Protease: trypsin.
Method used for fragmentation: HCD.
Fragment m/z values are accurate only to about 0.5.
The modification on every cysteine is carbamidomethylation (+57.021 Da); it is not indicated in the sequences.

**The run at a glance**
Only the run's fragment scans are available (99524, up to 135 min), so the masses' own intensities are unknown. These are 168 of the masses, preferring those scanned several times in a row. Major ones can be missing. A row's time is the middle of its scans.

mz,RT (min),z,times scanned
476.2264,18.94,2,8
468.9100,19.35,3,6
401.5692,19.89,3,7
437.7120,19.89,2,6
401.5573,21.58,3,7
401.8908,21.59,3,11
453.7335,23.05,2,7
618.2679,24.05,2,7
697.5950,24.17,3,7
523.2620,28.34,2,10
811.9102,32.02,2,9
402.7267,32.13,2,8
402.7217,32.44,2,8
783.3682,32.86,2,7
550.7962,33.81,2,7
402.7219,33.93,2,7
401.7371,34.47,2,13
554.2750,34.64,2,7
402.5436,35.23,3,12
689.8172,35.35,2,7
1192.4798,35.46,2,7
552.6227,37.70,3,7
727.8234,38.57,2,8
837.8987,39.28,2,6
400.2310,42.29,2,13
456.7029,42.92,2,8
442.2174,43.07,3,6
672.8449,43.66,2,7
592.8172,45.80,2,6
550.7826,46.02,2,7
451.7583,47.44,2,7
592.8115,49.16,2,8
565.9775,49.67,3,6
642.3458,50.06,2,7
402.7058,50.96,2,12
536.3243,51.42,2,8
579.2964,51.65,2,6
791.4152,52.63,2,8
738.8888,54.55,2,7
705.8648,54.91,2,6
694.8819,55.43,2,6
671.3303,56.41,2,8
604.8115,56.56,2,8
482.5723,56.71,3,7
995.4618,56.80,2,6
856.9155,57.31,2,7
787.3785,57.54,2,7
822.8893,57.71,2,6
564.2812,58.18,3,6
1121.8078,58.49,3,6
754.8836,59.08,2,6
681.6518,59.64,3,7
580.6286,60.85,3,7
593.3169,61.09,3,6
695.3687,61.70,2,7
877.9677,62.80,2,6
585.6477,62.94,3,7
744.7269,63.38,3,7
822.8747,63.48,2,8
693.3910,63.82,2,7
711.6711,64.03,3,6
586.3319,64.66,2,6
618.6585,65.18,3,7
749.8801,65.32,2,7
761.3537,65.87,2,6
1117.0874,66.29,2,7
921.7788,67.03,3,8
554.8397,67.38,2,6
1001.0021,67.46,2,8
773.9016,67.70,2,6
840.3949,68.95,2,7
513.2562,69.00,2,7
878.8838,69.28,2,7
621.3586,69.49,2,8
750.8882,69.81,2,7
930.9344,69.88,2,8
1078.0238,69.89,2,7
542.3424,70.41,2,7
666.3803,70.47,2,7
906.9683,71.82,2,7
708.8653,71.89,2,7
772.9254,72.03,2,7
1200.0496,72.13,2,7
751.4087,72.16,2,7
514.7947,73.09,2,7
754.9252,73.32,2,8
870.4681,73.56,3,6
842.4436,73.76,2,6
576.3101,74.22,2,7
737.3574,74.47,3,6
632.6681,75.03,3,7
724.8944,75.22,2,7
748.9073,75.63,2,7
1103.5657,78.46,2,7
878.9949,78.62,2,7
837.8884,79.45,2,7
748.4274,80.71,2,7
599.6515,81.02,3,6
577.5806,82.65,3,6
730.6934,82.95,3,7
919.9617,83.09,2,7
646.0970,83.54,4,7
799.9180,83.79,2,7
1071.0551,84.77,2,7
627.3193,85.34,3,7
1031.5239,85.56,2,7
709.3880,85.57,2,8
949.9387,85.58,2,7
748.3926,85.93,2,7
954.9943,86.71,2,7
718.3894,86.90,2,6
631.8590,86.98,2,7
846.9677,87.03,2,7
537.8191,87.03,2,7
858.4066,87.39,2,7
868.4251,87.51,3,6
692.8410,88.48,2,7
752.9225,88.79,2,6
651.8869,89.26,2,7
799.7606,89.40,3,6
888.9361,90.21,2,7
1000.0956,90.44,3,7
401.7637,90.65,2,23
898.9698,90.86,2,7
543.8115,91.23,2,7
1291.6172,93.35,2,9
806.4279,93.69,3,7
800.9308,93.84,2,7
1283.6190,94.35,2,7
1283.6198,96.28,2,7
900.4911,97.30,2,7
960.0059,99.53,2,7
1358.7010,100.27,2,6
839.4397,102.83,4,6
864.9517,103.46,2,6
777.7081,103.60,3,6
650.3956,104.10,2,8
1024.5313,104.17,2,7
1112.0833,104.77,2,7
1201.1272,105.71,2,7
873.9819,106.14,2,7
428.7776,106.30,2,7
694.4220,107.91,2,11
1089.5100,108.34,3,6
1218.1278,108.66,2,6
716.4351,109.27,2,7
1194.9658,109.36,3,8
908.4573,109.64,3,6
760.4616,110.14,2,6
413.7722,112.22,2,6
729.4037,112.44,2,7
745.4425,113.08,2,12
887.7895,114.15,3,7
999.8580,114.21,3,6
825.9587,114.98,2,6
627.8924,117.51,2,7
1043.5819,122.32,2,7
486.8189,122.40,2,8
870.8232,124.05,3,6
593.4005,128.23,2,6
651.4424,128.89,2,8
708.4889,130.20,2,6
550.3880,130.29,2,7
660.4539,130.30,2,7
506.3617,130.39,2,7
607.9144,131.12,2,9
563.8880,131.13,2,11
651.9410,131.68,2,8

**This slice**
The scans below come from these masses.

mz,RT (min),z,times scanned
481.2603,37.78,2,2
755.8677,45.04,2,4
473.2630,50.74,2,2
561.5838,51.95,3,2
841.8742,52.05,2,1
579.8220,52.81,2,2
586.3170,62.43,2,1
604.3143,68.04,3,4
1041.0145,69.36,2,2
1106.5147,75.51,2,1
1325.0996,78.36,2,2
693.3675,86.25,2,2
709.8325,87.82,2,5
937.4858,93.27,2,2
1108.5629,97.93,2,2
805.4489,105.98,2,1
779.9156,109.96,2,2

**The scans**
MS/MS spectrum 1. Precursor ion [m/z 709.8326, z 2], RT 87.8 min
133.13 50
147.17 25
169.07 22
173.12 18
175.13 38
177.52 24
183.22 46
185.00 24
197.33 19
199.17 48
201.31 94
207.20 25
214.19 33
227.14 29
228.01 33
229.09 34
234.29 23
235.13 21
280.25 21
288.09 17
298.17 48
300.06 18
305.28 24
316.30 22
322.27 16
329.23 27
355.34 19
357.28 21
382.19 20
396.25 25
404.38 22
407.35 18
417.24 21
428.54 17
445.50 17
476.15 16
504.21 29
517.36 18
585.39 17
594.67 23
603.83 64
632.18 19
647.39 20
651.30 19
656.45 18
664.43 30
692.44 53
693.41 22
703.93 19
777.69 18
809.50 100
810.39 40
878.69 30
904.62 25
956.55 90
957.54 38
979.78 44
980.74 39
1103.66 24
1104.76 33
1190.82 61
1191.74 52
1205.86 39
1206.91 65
Explained peaks: {"175.13": "y1", "201.31": "a2", "229.09": "b2", "288.09": "a3", "298.17": "b3-H2O", "316.30": "b3", "809.50": "y6", "810.39": "y6 iso1", "956.55": "y7", "957.54": "y7 iso1", "1103.66": "y8", "1190.82": "y9", "1191.74": "y9 iso1"}
Best candidate: EVSFFTQEFER
Confidence: 0.98

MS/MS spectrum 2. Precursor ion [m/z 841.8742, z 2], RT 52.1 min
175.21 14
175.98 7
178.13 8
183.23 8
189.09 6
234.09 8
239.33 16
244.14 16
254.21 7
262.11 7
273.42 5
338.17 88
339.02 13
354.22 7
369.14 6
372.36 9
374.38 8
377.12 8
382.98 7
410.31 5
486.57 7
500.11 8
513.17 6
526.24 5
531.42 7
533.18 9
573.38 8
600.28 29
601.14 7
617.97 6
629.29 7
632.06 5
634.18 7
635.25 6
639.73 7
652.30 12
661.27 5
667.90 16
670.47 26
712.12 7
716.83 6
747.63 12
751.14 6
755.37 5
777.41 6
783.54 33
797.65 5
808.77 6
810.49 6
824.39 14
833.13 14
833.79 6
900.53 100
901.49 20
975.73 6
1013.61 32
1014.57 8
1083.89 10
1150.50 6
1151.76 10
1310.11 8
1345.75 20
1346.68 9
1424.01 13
Explained peaks: {"175.21": "y1", "189.09": "b2", "338.17": "y2", "533.18": "b6", "600.28": "y4", "601.14": "y4 iso1", "652.30": "b7-H2O", "670.47": "b7", "783.54": "b8", "833.13": "parent-H2O++", "900.53": "y8", "901.49": "y8 iso1", "1013.61": "y9", "1014.57": "y9 iso1", "1345.75": "b14", "1346.68": "b14 iso1", "1424.01": "y13"}
Best candidate: STAGDTHLGGADFDYR
Confidence: 0.99

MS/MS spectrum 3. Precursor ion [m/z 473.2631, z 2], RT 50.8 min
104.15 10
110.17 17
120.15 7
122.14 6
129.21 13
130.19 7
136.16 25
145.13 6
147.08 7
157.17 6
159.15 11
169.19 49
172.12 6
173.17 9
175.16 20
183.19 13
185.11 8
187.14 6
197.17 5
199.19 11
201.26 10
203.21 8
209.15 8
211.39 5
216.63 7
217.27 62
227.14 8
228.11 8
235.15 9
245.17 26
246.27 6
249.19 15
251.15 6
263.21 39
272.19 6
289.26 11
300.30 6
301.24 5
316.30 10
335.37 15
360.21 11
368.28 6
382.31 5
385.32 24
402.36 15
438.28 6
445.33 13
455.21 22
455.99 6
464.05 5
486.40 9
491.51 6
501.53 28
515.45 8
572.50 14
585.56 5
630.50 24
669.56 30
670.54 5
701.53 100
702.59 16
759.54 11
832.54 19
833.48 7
Explained peaks: {"104.15": "imm M", "157.17": "y1-H2O", "175.16": "y1", "217.27": "a2", "227.14": "b2-H2O", "245.17": "b2", "272.19": "y3-NH3", "289.26": "y3", "316.30": "b3", "385.32": "y4-NH3", "402.36": "y4", "445.33": "b4", "501.53": "y5", "630.50": "y6", "701.53": "y7", "702.59": "y7 iso1", "832.54": "y8", "833.48": "y8 iso1"}
Best candidate: LMAEVIGGR
Confidence: 0.99

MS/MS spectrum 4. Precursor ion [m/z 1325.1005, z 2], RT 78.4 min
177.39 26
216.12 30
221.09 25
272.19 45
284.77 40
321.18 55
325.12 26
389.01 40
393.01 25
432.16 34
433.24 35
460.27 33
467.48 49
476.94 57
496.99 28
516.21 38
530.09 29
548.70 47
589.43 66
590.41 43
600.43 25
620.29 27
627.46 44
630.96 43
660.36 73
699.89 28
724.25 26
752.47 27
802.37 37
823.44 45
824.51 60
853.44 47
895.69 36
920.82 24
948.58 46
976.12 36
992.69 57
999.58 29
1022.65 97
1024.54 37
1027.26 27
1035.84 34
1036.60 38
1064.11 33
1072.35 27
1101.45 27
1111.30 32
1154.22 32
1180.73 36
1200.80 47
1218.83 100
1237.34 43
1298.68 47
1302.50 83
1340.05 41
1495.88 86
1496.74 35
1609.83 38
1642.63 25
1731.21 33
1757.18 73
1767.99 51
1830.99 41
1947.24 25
Explained peaks: {"433.24": "y4", "460.27": "b4-NH3", "589.43": "y6", "752.47": "y7", "802.37": "b7-NH3", "823.44": "y8", "1022.65": "y11", "1218.83": "y13", "1495.88": "y15", "1496.74": "y15 iso1", "1609.83": "b14-H2O", "1830.99": "y18"}
Best candidate: AQYNLNDTSM(+15.99)YNPVGAAAYGVNGDK
Confidence: 0.99

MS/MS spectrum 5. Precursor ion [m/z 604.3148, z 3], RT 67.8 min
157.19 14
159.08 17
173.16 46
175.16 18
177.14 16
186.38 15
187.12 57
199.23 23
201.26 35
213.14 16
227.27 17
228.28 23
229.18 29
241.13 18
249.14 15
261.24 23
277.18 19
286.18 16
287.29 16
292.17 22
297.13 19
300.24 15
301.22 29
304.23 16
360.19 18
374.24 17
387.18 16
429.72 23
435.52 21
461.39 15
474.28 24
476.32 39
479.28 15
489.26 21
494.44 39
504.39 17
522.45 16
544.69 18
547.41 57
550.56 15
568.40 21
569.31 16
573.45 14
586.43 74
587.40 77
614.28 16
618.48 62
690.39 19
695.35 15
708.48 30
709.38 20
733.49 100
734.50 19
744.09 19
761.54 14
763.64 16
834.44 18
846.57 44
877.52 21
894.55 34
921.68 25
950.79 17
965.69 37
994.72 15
Explained peaks: {"157.19": "y1-H2O", "173.16": "b2", "175.16": "y1", "304.23": "y2", "476.32": "y4", "494.44": "b5", "547.41": "y5", "618.48": "y6", "708.48": "b7", "733.49": "y7", "734.50": "y7 iso1", "846.57": "y8", "894.55": "b9", "965.69": "b10"}
Best candidate: TAHLALTGEAIDAATAER
Confidence: 0.99

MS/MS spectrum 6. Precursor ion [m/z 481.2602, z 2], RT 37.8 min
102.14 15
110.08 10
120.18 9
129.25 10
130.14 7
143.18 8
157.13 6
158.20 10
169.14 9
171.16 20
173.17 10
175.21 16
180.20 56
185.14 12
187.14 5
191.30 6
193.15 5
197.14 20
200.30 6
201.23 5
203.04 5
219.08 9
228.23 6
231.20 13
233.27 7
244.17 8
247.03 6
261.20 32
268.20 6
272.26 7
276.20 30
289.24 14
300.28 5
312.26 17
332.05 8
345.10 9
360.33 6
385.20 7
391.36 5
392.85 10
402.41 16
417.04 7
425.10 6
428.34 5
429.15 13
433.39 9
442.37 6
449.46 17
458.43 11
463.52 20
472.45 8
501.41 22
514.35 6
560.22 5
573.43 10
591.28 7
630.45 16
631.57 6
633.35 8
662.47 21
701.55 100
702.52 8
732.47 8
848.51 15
Against scan 3, the neutral mass is about 15.99 Da heavier. Shared peaks include scan 3's y1, y3, y4, y5, y6 and y7. Moved by the same mass: that scan's b2 to 261.20, y8 to 848.51.
Explained peaks: {"157.13": "y1-H2O", "158.20": "y1-NH3", "175.21": "y1", "233.27": "a2", "261.20": "b2", "272.26": "y3-NH3", "289.24": "y3", "385.20": "y4-NH3", "402.41": "y4", "472.45": "parent-H2O++", "501.41": "y5", "560.22": "b5", "630.45": "y6", "631.57": "y6 iso1", "701.55": "y7", "848.51": "y8"}
Best candidate: LM(+15.99)AEVIGGR
Confidence: 0.99

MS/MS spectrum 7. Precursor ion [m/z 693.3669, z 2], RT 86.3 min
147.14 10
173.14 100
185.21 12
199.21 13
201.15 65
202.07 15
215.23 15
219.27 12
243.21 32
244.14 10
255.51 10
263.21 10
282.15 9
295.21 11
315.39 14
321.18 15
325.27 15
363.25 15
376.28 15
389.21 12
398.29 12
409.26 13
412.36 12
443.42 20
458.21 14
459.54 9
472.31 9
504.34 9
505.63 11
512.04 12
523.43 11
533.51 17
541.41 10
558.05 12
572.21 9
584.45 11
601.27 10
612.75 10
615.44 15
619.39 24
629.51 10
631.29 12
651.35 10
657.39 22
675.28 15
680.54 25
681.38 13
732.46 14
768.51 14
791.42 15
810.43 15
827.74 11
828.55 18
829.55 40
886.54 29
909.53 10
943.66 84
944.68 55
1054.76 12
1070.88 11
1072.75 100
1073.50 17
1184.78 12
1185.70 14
Explained peaks: {"173.14": "a2", "201.15": "b2", "389.21": "y3", "443.42": "b4", "472.31": "a5 or y9++", "504.34": "y4", "619.39": "y5", "732.46": "y6", "829.55": "y7", "886.54": "y8", "943.66": "y9", "944.68": "y9 iso1", "1072.75": "y10", "1185.70": "y11"}
Best candidate: SLIEGGPLDDLTR
Confidence: 0.99

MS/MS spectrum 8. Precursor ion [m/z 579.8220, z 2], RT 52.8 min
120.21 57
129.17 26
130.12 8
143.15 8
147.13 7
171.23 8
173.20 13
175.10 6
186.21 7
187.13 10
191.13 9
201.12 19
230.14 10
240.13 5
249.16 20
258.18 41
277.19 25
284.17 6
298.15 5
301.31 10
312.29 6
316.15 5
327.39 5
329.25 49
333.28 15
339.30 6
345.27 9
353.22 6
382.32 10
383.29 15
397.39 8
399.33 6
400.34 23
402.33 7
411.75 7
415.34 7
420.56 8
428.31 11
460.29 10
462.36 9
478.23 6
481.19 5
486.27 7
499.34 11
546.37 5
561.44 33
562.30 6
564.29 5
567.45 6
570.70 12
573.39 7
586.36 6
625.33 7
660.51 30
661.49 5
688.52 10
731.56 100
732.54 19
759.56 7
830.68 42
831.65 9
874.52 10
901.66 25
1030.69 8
Explained peaks: {"129.17": "b2", "147.13": "y1", "230.14": "a3", "240.13": "b3-H2O", "258.18": "b3", "301.31": "a4", "329.25": "b4", "333.28": "y3", "400.34": "a5", "428.31": "b5", "462.36": "y4", "499.34": "b6", "561.44": "y5", "562.30": "y5 iso1", "660.51": "y6", "661.49": "y6 iso1", "731.56": "y7", "732.54": "y7 iso1", "830.68": "y8", "831.65": "y8 iso1", "901.66": "y9", "1030.69": "y10"}
Best candidate: AGEAVAVVESVK
Confidence: 0.99

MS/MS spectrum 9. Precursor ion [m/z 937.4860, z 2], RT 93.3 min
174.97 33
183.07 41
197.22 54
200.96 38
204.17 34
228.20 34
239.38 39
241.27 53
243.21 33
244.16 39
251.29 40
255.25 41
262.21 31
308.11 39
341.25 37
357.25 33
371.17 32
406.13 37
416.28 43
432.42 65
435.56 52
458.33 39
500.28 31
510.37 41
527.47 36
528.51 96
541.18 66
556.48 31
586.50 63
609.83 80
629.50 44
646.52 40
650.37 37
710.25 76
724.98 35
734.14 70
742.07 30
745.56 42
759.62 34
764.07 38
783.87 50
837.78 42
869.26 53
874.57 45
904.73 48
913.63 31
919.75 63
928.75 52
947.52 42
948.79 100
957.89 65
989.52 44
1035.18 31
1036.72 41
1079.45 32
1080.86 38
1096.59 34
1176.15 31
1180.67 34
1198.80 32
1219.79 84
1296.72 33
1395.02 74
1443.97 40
Explained peaks: {"244.16": "b3", "357.25": "b4", "629.50": "y5", "759.62": "y14++", "928.75": "parent-H2O++", "948.79": "y8", "1219.79": "y11"}
Best candidate: GGEIQVALASATFPEEVR
Confidence: 0.90

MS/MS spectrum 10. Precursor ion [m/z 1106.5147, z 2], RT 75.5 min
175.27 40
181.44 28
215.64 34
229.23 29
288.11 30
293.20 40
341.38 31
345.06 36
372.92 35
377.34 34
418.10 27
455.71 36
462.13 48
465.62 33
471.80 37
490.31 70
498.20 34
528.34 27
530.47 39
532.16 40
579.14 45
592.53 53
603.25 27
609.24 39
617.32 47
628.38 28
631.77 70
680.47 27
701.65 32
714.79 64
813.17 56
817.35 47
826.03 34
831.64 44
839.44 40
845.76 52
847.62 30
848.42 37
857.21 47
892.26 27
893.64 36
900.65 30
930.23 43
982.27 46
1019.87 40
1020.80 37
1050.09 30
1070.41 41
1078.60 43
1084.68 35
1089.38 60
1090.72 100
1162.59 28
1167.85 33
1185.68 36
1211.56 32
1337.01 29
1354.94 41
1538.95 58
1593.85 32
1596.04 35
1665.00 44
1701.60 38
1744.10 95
Explained peaks: {"175.27": "y1", "377.34": "y3", "528.34": "a5", "592.53": "y5", "847.62": "y8", "1019.87": "y10", "1090.72": "y11", "1354.94": "y13"}
Best candidate: YGTFSATETYAGDAALSQTTR at M+1
Confidence: 0.80
Next best: other - 0.20

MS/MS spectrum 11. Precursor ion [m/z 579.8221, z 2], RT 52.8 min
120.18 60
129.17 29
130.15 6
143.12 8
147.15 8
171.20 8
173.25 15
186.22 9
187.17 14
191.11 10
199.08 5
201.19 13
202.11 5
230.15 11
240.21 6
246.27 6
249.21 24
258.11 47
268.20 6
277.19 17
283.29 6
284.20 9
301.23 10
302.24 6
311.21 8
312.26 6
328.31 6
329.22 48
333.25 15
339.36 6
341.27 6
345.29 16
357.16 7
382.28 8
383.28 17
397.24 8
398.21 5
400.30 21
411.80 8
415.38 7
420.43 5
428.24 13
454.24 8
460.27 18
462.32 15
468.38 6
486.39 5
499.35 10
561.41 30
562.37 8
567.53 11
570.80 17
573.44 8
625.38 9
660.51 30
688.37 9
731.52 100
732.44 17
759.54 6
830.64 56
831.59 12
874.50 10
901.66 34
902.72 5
Same precursor as scan 8 and at about the same time. Recurring here: scan 8's y1, y3, y4, y5, y6, y7, y8 and y9.
Explained peaks: {"129.17": "b2", "147.15": "y1", "230.15": "a3", "240.21": "b3-H2O", "246.27": "y2", "258.11": "b3", "301.23": "a4", "311.21": "b4-H2O", "329.22": "b4", "333.25": "y3", "400.30": "a5", "428.24": "b5", "462.32": "y4", "499.35": "b6", "561.41": "y5", "562.37": "y5 iso1", "570.80": "parent-H2O++", "660.51": "y6", "731.52": "y7", "732.44": "y7 iso1", "830.64": "y8", "831.59": "y8 iso1", "901.66": "y9", "902.72": "y9 iso1"}
Best candidate: AGEAVAVVESVK
Confidence: 0.99

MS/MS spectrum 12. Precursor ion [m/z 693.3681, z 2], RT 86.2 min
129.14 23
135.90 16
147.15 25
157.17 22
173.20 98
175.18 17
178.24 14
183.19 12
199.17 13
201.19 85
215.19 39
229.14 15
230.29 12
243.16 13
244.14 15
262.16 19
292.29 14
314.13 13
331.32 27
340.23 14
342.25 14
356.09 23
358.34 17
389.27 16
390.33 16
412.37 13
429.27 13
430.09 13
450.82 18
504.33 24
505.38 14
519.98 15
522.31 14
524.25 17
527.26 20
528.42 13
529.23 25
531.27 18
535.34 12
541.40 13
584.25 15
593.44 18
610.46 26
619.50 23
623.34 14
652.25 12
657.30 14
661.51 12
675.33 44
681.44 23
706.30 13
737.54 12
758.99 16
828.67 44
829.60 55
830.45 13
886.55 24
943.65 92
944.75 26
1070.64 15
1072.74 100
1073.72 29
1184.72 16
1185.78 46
Same precursor as scan 7 and at about the same time. The peaks in common include that scan's y3, y4, y5, y7, y8, y9, y10 and y11.
Explained peaks: {"157.17": "y1-H2O", "173.20": "a2", "175.18": "y1", "183.19": "b2-H2O", "201.19": "b2", "389.27": "y3", "504.33": "y4", "593.44": "y11++", "619.50": "y5", "829.60": "y7", "830.45": "y7 iso1", "886.55": "y8", "943.65": "y9", "944.75": "y9 iso1", "1072.74": "y10", "1073.72": "y10 iso1", "1185.78": "y11"}
Best candidate: SLIEGGPLDDLTR
Confidence: 0.99

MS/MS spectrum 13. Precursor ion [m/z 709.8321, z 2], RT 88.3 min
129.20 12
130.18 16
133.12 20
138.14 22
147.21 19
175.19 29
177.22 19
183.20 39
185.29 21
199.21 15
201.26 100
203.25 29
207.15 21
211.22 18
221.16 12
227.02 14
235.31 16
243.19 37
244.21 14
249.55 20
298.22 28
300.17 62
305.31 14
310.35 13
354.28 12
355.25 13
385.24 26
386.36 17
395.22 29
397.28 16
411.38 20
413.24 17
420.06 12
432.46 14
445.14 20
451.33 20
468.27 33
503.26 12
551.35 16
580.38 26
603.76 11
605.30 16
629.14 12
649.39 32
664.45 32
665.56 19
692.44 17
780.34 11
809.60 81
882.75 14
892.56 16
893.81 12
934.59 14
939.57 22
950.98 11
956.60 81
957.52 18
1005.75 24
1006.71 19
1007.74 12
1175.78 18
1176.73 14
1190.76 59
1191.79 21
Same precursor as scan 1. Shared peaks include that scan's y1, y6, y7 and y9.
Explained peaks: {"175.19": "y1", "201.26": "a2", "211.22": "b2-H2O", "298.22": "b3-H2O", "451.33": "y3", "580.38": "y4", "809.60": "y6", "939.57": "y7-NH3", "956.60": "y7", "957.52": "y7 iso1", "1190.76": "y9", "1191.79": "y9 iso1"}
Best candidate: EVSFFTQEFER
Confidence: 0.99

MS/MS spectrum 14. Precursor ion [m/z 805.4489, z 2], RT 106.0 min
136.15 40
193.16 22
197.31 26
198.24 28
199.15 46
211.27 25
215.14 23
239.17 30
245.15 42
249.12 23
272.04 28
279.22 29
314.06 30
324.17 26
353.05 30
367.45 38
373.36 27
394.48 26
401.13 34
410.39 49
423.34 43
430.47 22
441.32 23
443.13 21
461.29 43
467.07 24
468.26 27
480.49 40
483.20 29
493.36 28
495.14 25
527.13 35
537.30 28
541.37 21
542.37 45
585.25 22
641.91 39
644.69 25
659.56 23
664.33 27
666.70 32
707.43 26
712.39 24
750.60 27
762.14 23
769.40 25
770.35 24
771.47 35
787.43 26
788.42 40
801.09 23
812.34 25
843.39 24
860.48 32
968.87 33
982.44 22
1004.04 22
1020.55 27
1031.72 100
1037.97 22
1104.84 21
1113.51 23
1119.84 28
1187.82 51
Explained peaks: {"193.16": "b2-H2O", "211.27": "b2", "324.17": "b3", "423.34": "b4", "480.49": "b5", "644.69": "y6", "666.70": "b7", "1031.72": "y11", "1187.82": "y13"}
Best candidate: (-17.03)-QVLVGVSGGADSVGLLR
Confidence: 0.99

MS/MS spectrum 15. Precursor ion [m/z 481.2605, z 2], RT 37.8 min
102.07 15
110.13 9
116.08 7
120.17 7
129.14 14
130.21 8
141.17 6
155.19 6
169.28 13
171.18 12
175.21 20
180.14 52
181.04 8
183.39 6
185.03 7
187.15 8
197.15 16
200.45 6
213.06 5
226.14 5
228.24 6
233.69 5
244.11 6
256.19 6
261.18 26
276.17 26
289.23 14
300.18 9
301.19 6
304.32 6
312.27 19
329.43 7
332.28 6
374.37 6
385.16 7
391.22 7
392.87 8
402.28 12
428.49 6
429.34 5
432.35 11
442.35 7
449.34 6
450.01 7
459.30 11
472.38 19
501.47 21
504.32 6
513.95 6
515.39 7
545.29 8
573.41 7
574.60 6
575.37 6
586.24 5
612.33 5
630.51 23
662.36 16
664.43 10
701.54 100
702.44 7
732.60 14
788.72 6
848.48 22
The same precursor as scan 6 and at about the same time. The peaks in common include that scan's b2, y1, y3, y4, y5, y6, y7 and y8.
Explained peaks: {"175.21": "y1", "261.18": "b2", "289.23": "y3", "304.32": "a3", "332.28": "b3", "402.28": "y4", "472.38": "parent-H2O++", "501.47": "y5", "612.33": "y6-H2O", "630.51": "y6", "701.54": "y7", "848.48": "y8"}
Best candidate: LM(+15.99)AEVIGGR
Confidence: 0.99

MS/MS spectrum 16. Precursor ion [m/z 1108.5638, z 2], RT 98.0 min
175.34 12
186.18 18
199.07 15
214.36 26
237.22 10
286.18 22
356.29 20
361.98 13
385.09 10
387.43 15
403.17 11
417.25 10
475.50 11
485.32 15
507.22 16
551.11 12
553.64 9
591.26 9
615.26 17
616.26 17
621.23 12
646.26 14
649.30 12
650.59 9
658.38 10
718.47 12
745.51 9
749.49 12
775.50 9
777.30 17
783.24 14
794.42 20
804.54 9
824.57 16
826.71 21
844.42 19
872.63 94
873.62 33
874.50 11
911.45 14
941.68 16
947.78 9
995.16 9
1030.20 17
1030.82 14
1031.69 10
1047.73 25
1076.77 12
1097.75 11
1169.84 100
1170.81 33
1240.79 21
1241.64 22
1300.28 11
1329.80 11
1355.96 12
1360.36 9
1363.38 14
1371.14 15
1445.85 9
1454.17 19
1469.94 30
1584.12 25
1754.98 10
Explained peaks: {"175.34": "y1", "286.18": "b3", "621.23": "y12++", "718.47": "y6", "775.50": "y7", "783.24": "y15-H2O++", "872.63": "y8", "873.62": "y8 iso1", "1047.73": "b10", "1169.84": "y11", "1170.81": "y11 iso1", "1240.79": "y12", "1469.94": "y14"}
Best candidate: DLGYGQLDNAPSLPGSELTIR
Confidence: 0.90

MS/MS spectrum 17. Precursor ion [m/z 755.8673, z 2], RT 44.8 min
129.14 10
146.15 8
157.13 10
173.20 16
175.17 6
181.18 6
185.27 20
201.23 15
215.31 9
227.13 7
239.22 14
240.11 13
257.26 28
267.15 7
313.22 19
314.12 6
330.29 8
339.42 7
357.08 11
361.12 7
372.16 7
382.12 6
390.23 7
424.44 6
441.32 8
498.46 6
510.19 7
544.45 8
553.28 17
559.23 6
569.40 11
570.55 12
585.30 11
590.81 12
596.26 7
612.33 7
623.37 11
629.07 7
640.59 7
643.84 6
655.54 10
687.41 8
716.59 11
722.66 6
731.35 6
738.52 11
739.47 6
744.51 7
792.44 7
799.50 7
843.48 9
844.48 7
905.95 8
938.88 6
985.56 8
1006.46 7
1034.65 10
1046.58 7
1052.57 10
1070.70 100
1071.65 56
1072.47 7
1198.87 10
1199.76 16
Explained peaks: {"157.13": "a2 or y1-H2O", "175.17": "y1", "185.27": "b2", "215.31": "y2-NH3", "313.22": "b3", "390.23": "y4", "424.44": "b4-NH3", "441.32": "b4", "553.28": "y5", "716.59": "y6", "1052.57": "y9-H2O", "1070.70": "y9", "1071.65": "y9 iso1", "1198.87": "y10"}
Best candidate: AIQQPEQYYGTGR
Confidence: 0.99

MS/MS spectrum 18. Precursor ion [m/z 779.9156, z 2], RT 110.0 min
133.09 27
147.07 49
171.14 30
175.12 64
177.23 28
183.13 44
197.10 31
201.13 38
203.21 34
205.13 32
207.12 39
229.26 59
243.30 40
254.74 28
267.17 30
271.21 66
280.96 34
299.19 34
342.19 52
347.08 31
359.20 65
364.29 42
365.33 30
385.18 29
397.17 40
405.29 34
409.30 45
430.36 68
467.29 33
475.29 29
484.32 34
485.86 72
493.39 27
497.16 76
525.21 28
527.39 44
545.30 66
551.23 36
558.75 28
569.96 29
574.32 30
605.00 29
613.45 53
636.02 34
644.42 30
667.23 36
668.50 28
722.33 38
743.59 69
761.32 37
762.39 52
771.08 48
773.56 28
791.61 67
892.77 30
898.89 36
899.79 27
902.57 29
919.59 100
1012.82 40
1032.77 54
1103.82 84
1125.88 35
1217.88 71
Explained peaks: {"175.12": "y1", "201.13": "a2", "229.26": "b2", "342.19": "b3", "359.20": "y3", "430.36": "y4", "527.39": "b5", "545.30": "y5", "644.42": "y6", "771.08": "parent-H2O++", "773.56": "y7-H2O", "791.61": "y7", "902.57": "y8-NH3", "919.59": "y8", "1032.77": "y9", "1103.82": "y10", "1217.88": "y11"}
Best candidate: DLLNALQFVDAPSR
Confidence: 0.99

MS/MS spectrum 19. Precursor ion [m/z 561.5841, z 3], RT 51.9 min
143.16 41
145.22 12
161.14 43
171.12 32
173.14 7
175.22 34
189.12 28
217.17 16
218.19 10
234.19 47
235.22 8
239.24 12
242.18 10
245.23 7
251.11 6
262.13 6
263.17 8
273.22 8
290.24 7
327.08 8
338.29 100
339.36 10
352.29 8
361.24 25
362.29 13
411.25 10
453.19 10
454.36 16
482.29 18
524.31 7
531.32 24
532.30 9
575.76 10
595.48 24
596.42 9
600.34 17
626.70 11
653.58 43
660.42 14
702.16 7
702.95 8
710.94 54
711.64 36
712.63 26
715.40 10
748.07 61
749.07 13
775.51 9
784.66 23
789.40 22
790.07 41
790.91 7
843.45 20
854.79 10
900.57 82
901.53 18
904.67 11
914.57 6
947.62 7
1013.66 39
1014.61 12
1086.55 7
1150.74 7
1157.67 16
The same neutral mass as scan 2, in a different charge state and at about the same time. Shared peaks include that scan's b2, y1, y2, y4, y8 and y9.
Explained peaks: {"161.14": "a2", "171.12": "b2-H2O", "175.22": "y1", "189.12": "b2", "242.18": "b3-H2O", "338.29": "y2", "453.19": "y3", "575.76": "y10++", "600.34": "y4", "626.70": "y11++", "715.40": "y5", "748.07": "y14++", "789.40": "y15-H2O++", "843.45": "y7", "900.57": "y8", "901.53": "y8 iso1", "1013.66": "y9", "1014.61": "y9 iso1", "1150.74": "y10"}
Best candidate: STAGDTHLGGADFDYR
Confidence: 0.99

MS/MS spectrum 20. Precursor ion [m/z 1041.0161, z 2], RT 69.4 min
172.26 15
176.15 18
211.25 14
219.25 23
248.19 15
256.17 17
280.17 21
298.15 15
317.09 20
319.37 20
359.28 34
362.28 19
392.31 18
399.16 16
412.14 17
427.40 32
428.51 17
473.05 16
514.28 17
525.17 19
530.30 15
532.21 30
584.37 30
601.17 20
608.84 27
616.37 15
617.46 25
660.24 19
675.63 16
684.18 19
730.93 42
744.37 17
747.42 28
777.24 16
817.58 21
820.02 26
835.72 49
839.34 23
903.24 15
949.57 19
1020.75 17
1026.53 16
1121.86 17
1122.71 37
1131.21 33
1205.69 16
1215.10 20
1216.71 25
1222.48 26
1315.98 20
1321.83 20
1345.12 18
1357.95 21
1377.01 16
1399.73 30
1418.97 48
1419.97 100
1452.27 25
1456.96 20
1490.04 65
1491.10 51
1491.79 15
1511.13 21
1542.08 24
Explained peaks: {"362.28": "b3", "584.37": "y5", "747.42": "y6", "949.57": "y8", "1020.75": "y9", "1121.86": "y10", "1205.69": "a12", "1321.83": "y12", "1418.97": "y13", "1490.04": "y14", "1491.10": "y14 iso1"}
Best candidate: EMTTEAPTVTATTYPALQR
Confidence: 0.90

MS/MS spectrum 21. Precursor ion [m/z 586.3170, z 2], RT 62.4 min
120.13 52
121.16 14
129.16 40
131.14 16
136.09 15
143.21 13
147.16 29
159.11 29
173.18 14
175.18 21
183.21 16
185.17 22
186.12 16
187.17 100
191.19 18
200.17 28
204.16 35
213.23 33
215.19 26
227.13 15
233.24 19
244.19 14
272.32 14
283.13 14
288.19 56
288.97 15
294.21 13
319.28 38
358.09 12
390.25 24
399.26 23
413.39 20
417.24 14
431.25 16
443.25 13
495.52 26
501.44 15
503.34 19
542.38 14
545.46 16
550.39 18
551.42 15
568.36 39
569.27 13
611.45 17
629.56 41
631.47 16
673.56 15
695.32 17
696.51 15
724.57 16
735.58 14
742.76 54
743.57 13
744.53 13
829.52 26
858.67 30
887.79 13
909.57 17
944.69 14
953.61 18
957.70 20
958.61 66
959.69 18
Explained peaks: none
Best candidate: no confident match

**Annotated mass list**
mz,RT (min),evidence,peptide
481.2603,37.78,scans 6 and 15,LM(+15.99)AEVIGGR
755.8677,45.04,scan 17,AIQQPEQYYGTGR
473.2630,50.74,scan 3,LMAEVIGGR
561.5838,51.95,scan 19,STAGDTHLGGADFDYR
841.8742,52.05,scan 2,STAGDTHLGGADFDYR
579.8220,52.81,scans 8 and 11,AGEAVAVVESVK
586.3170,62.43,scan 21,unknown
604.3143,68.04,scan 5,TAHLALTGEAIDAATAER
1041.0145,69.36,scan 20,EMTTEAPTVTATTYPALQR
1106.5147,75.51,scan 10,YGTFSATETYAGDAALSQTTR at M+1 (uncertain)
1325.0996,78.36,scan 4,AQYNLNDTSM(+15.99)YNPVGAAAYGVNGDK
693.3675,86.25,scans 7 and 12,SLIEGGPLDDLTR
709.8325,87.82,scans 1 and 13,EVSFFTQEFER
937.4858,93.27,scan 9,GGEIQVALASATFPEEVR
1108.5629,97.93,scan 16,DLGYGQLDNAPSLPGSELTIR
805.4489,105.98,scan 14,(-17.03)-QVLVGVSGGADSVGLLR
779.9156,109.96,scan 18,DLLNALQFVDAPSR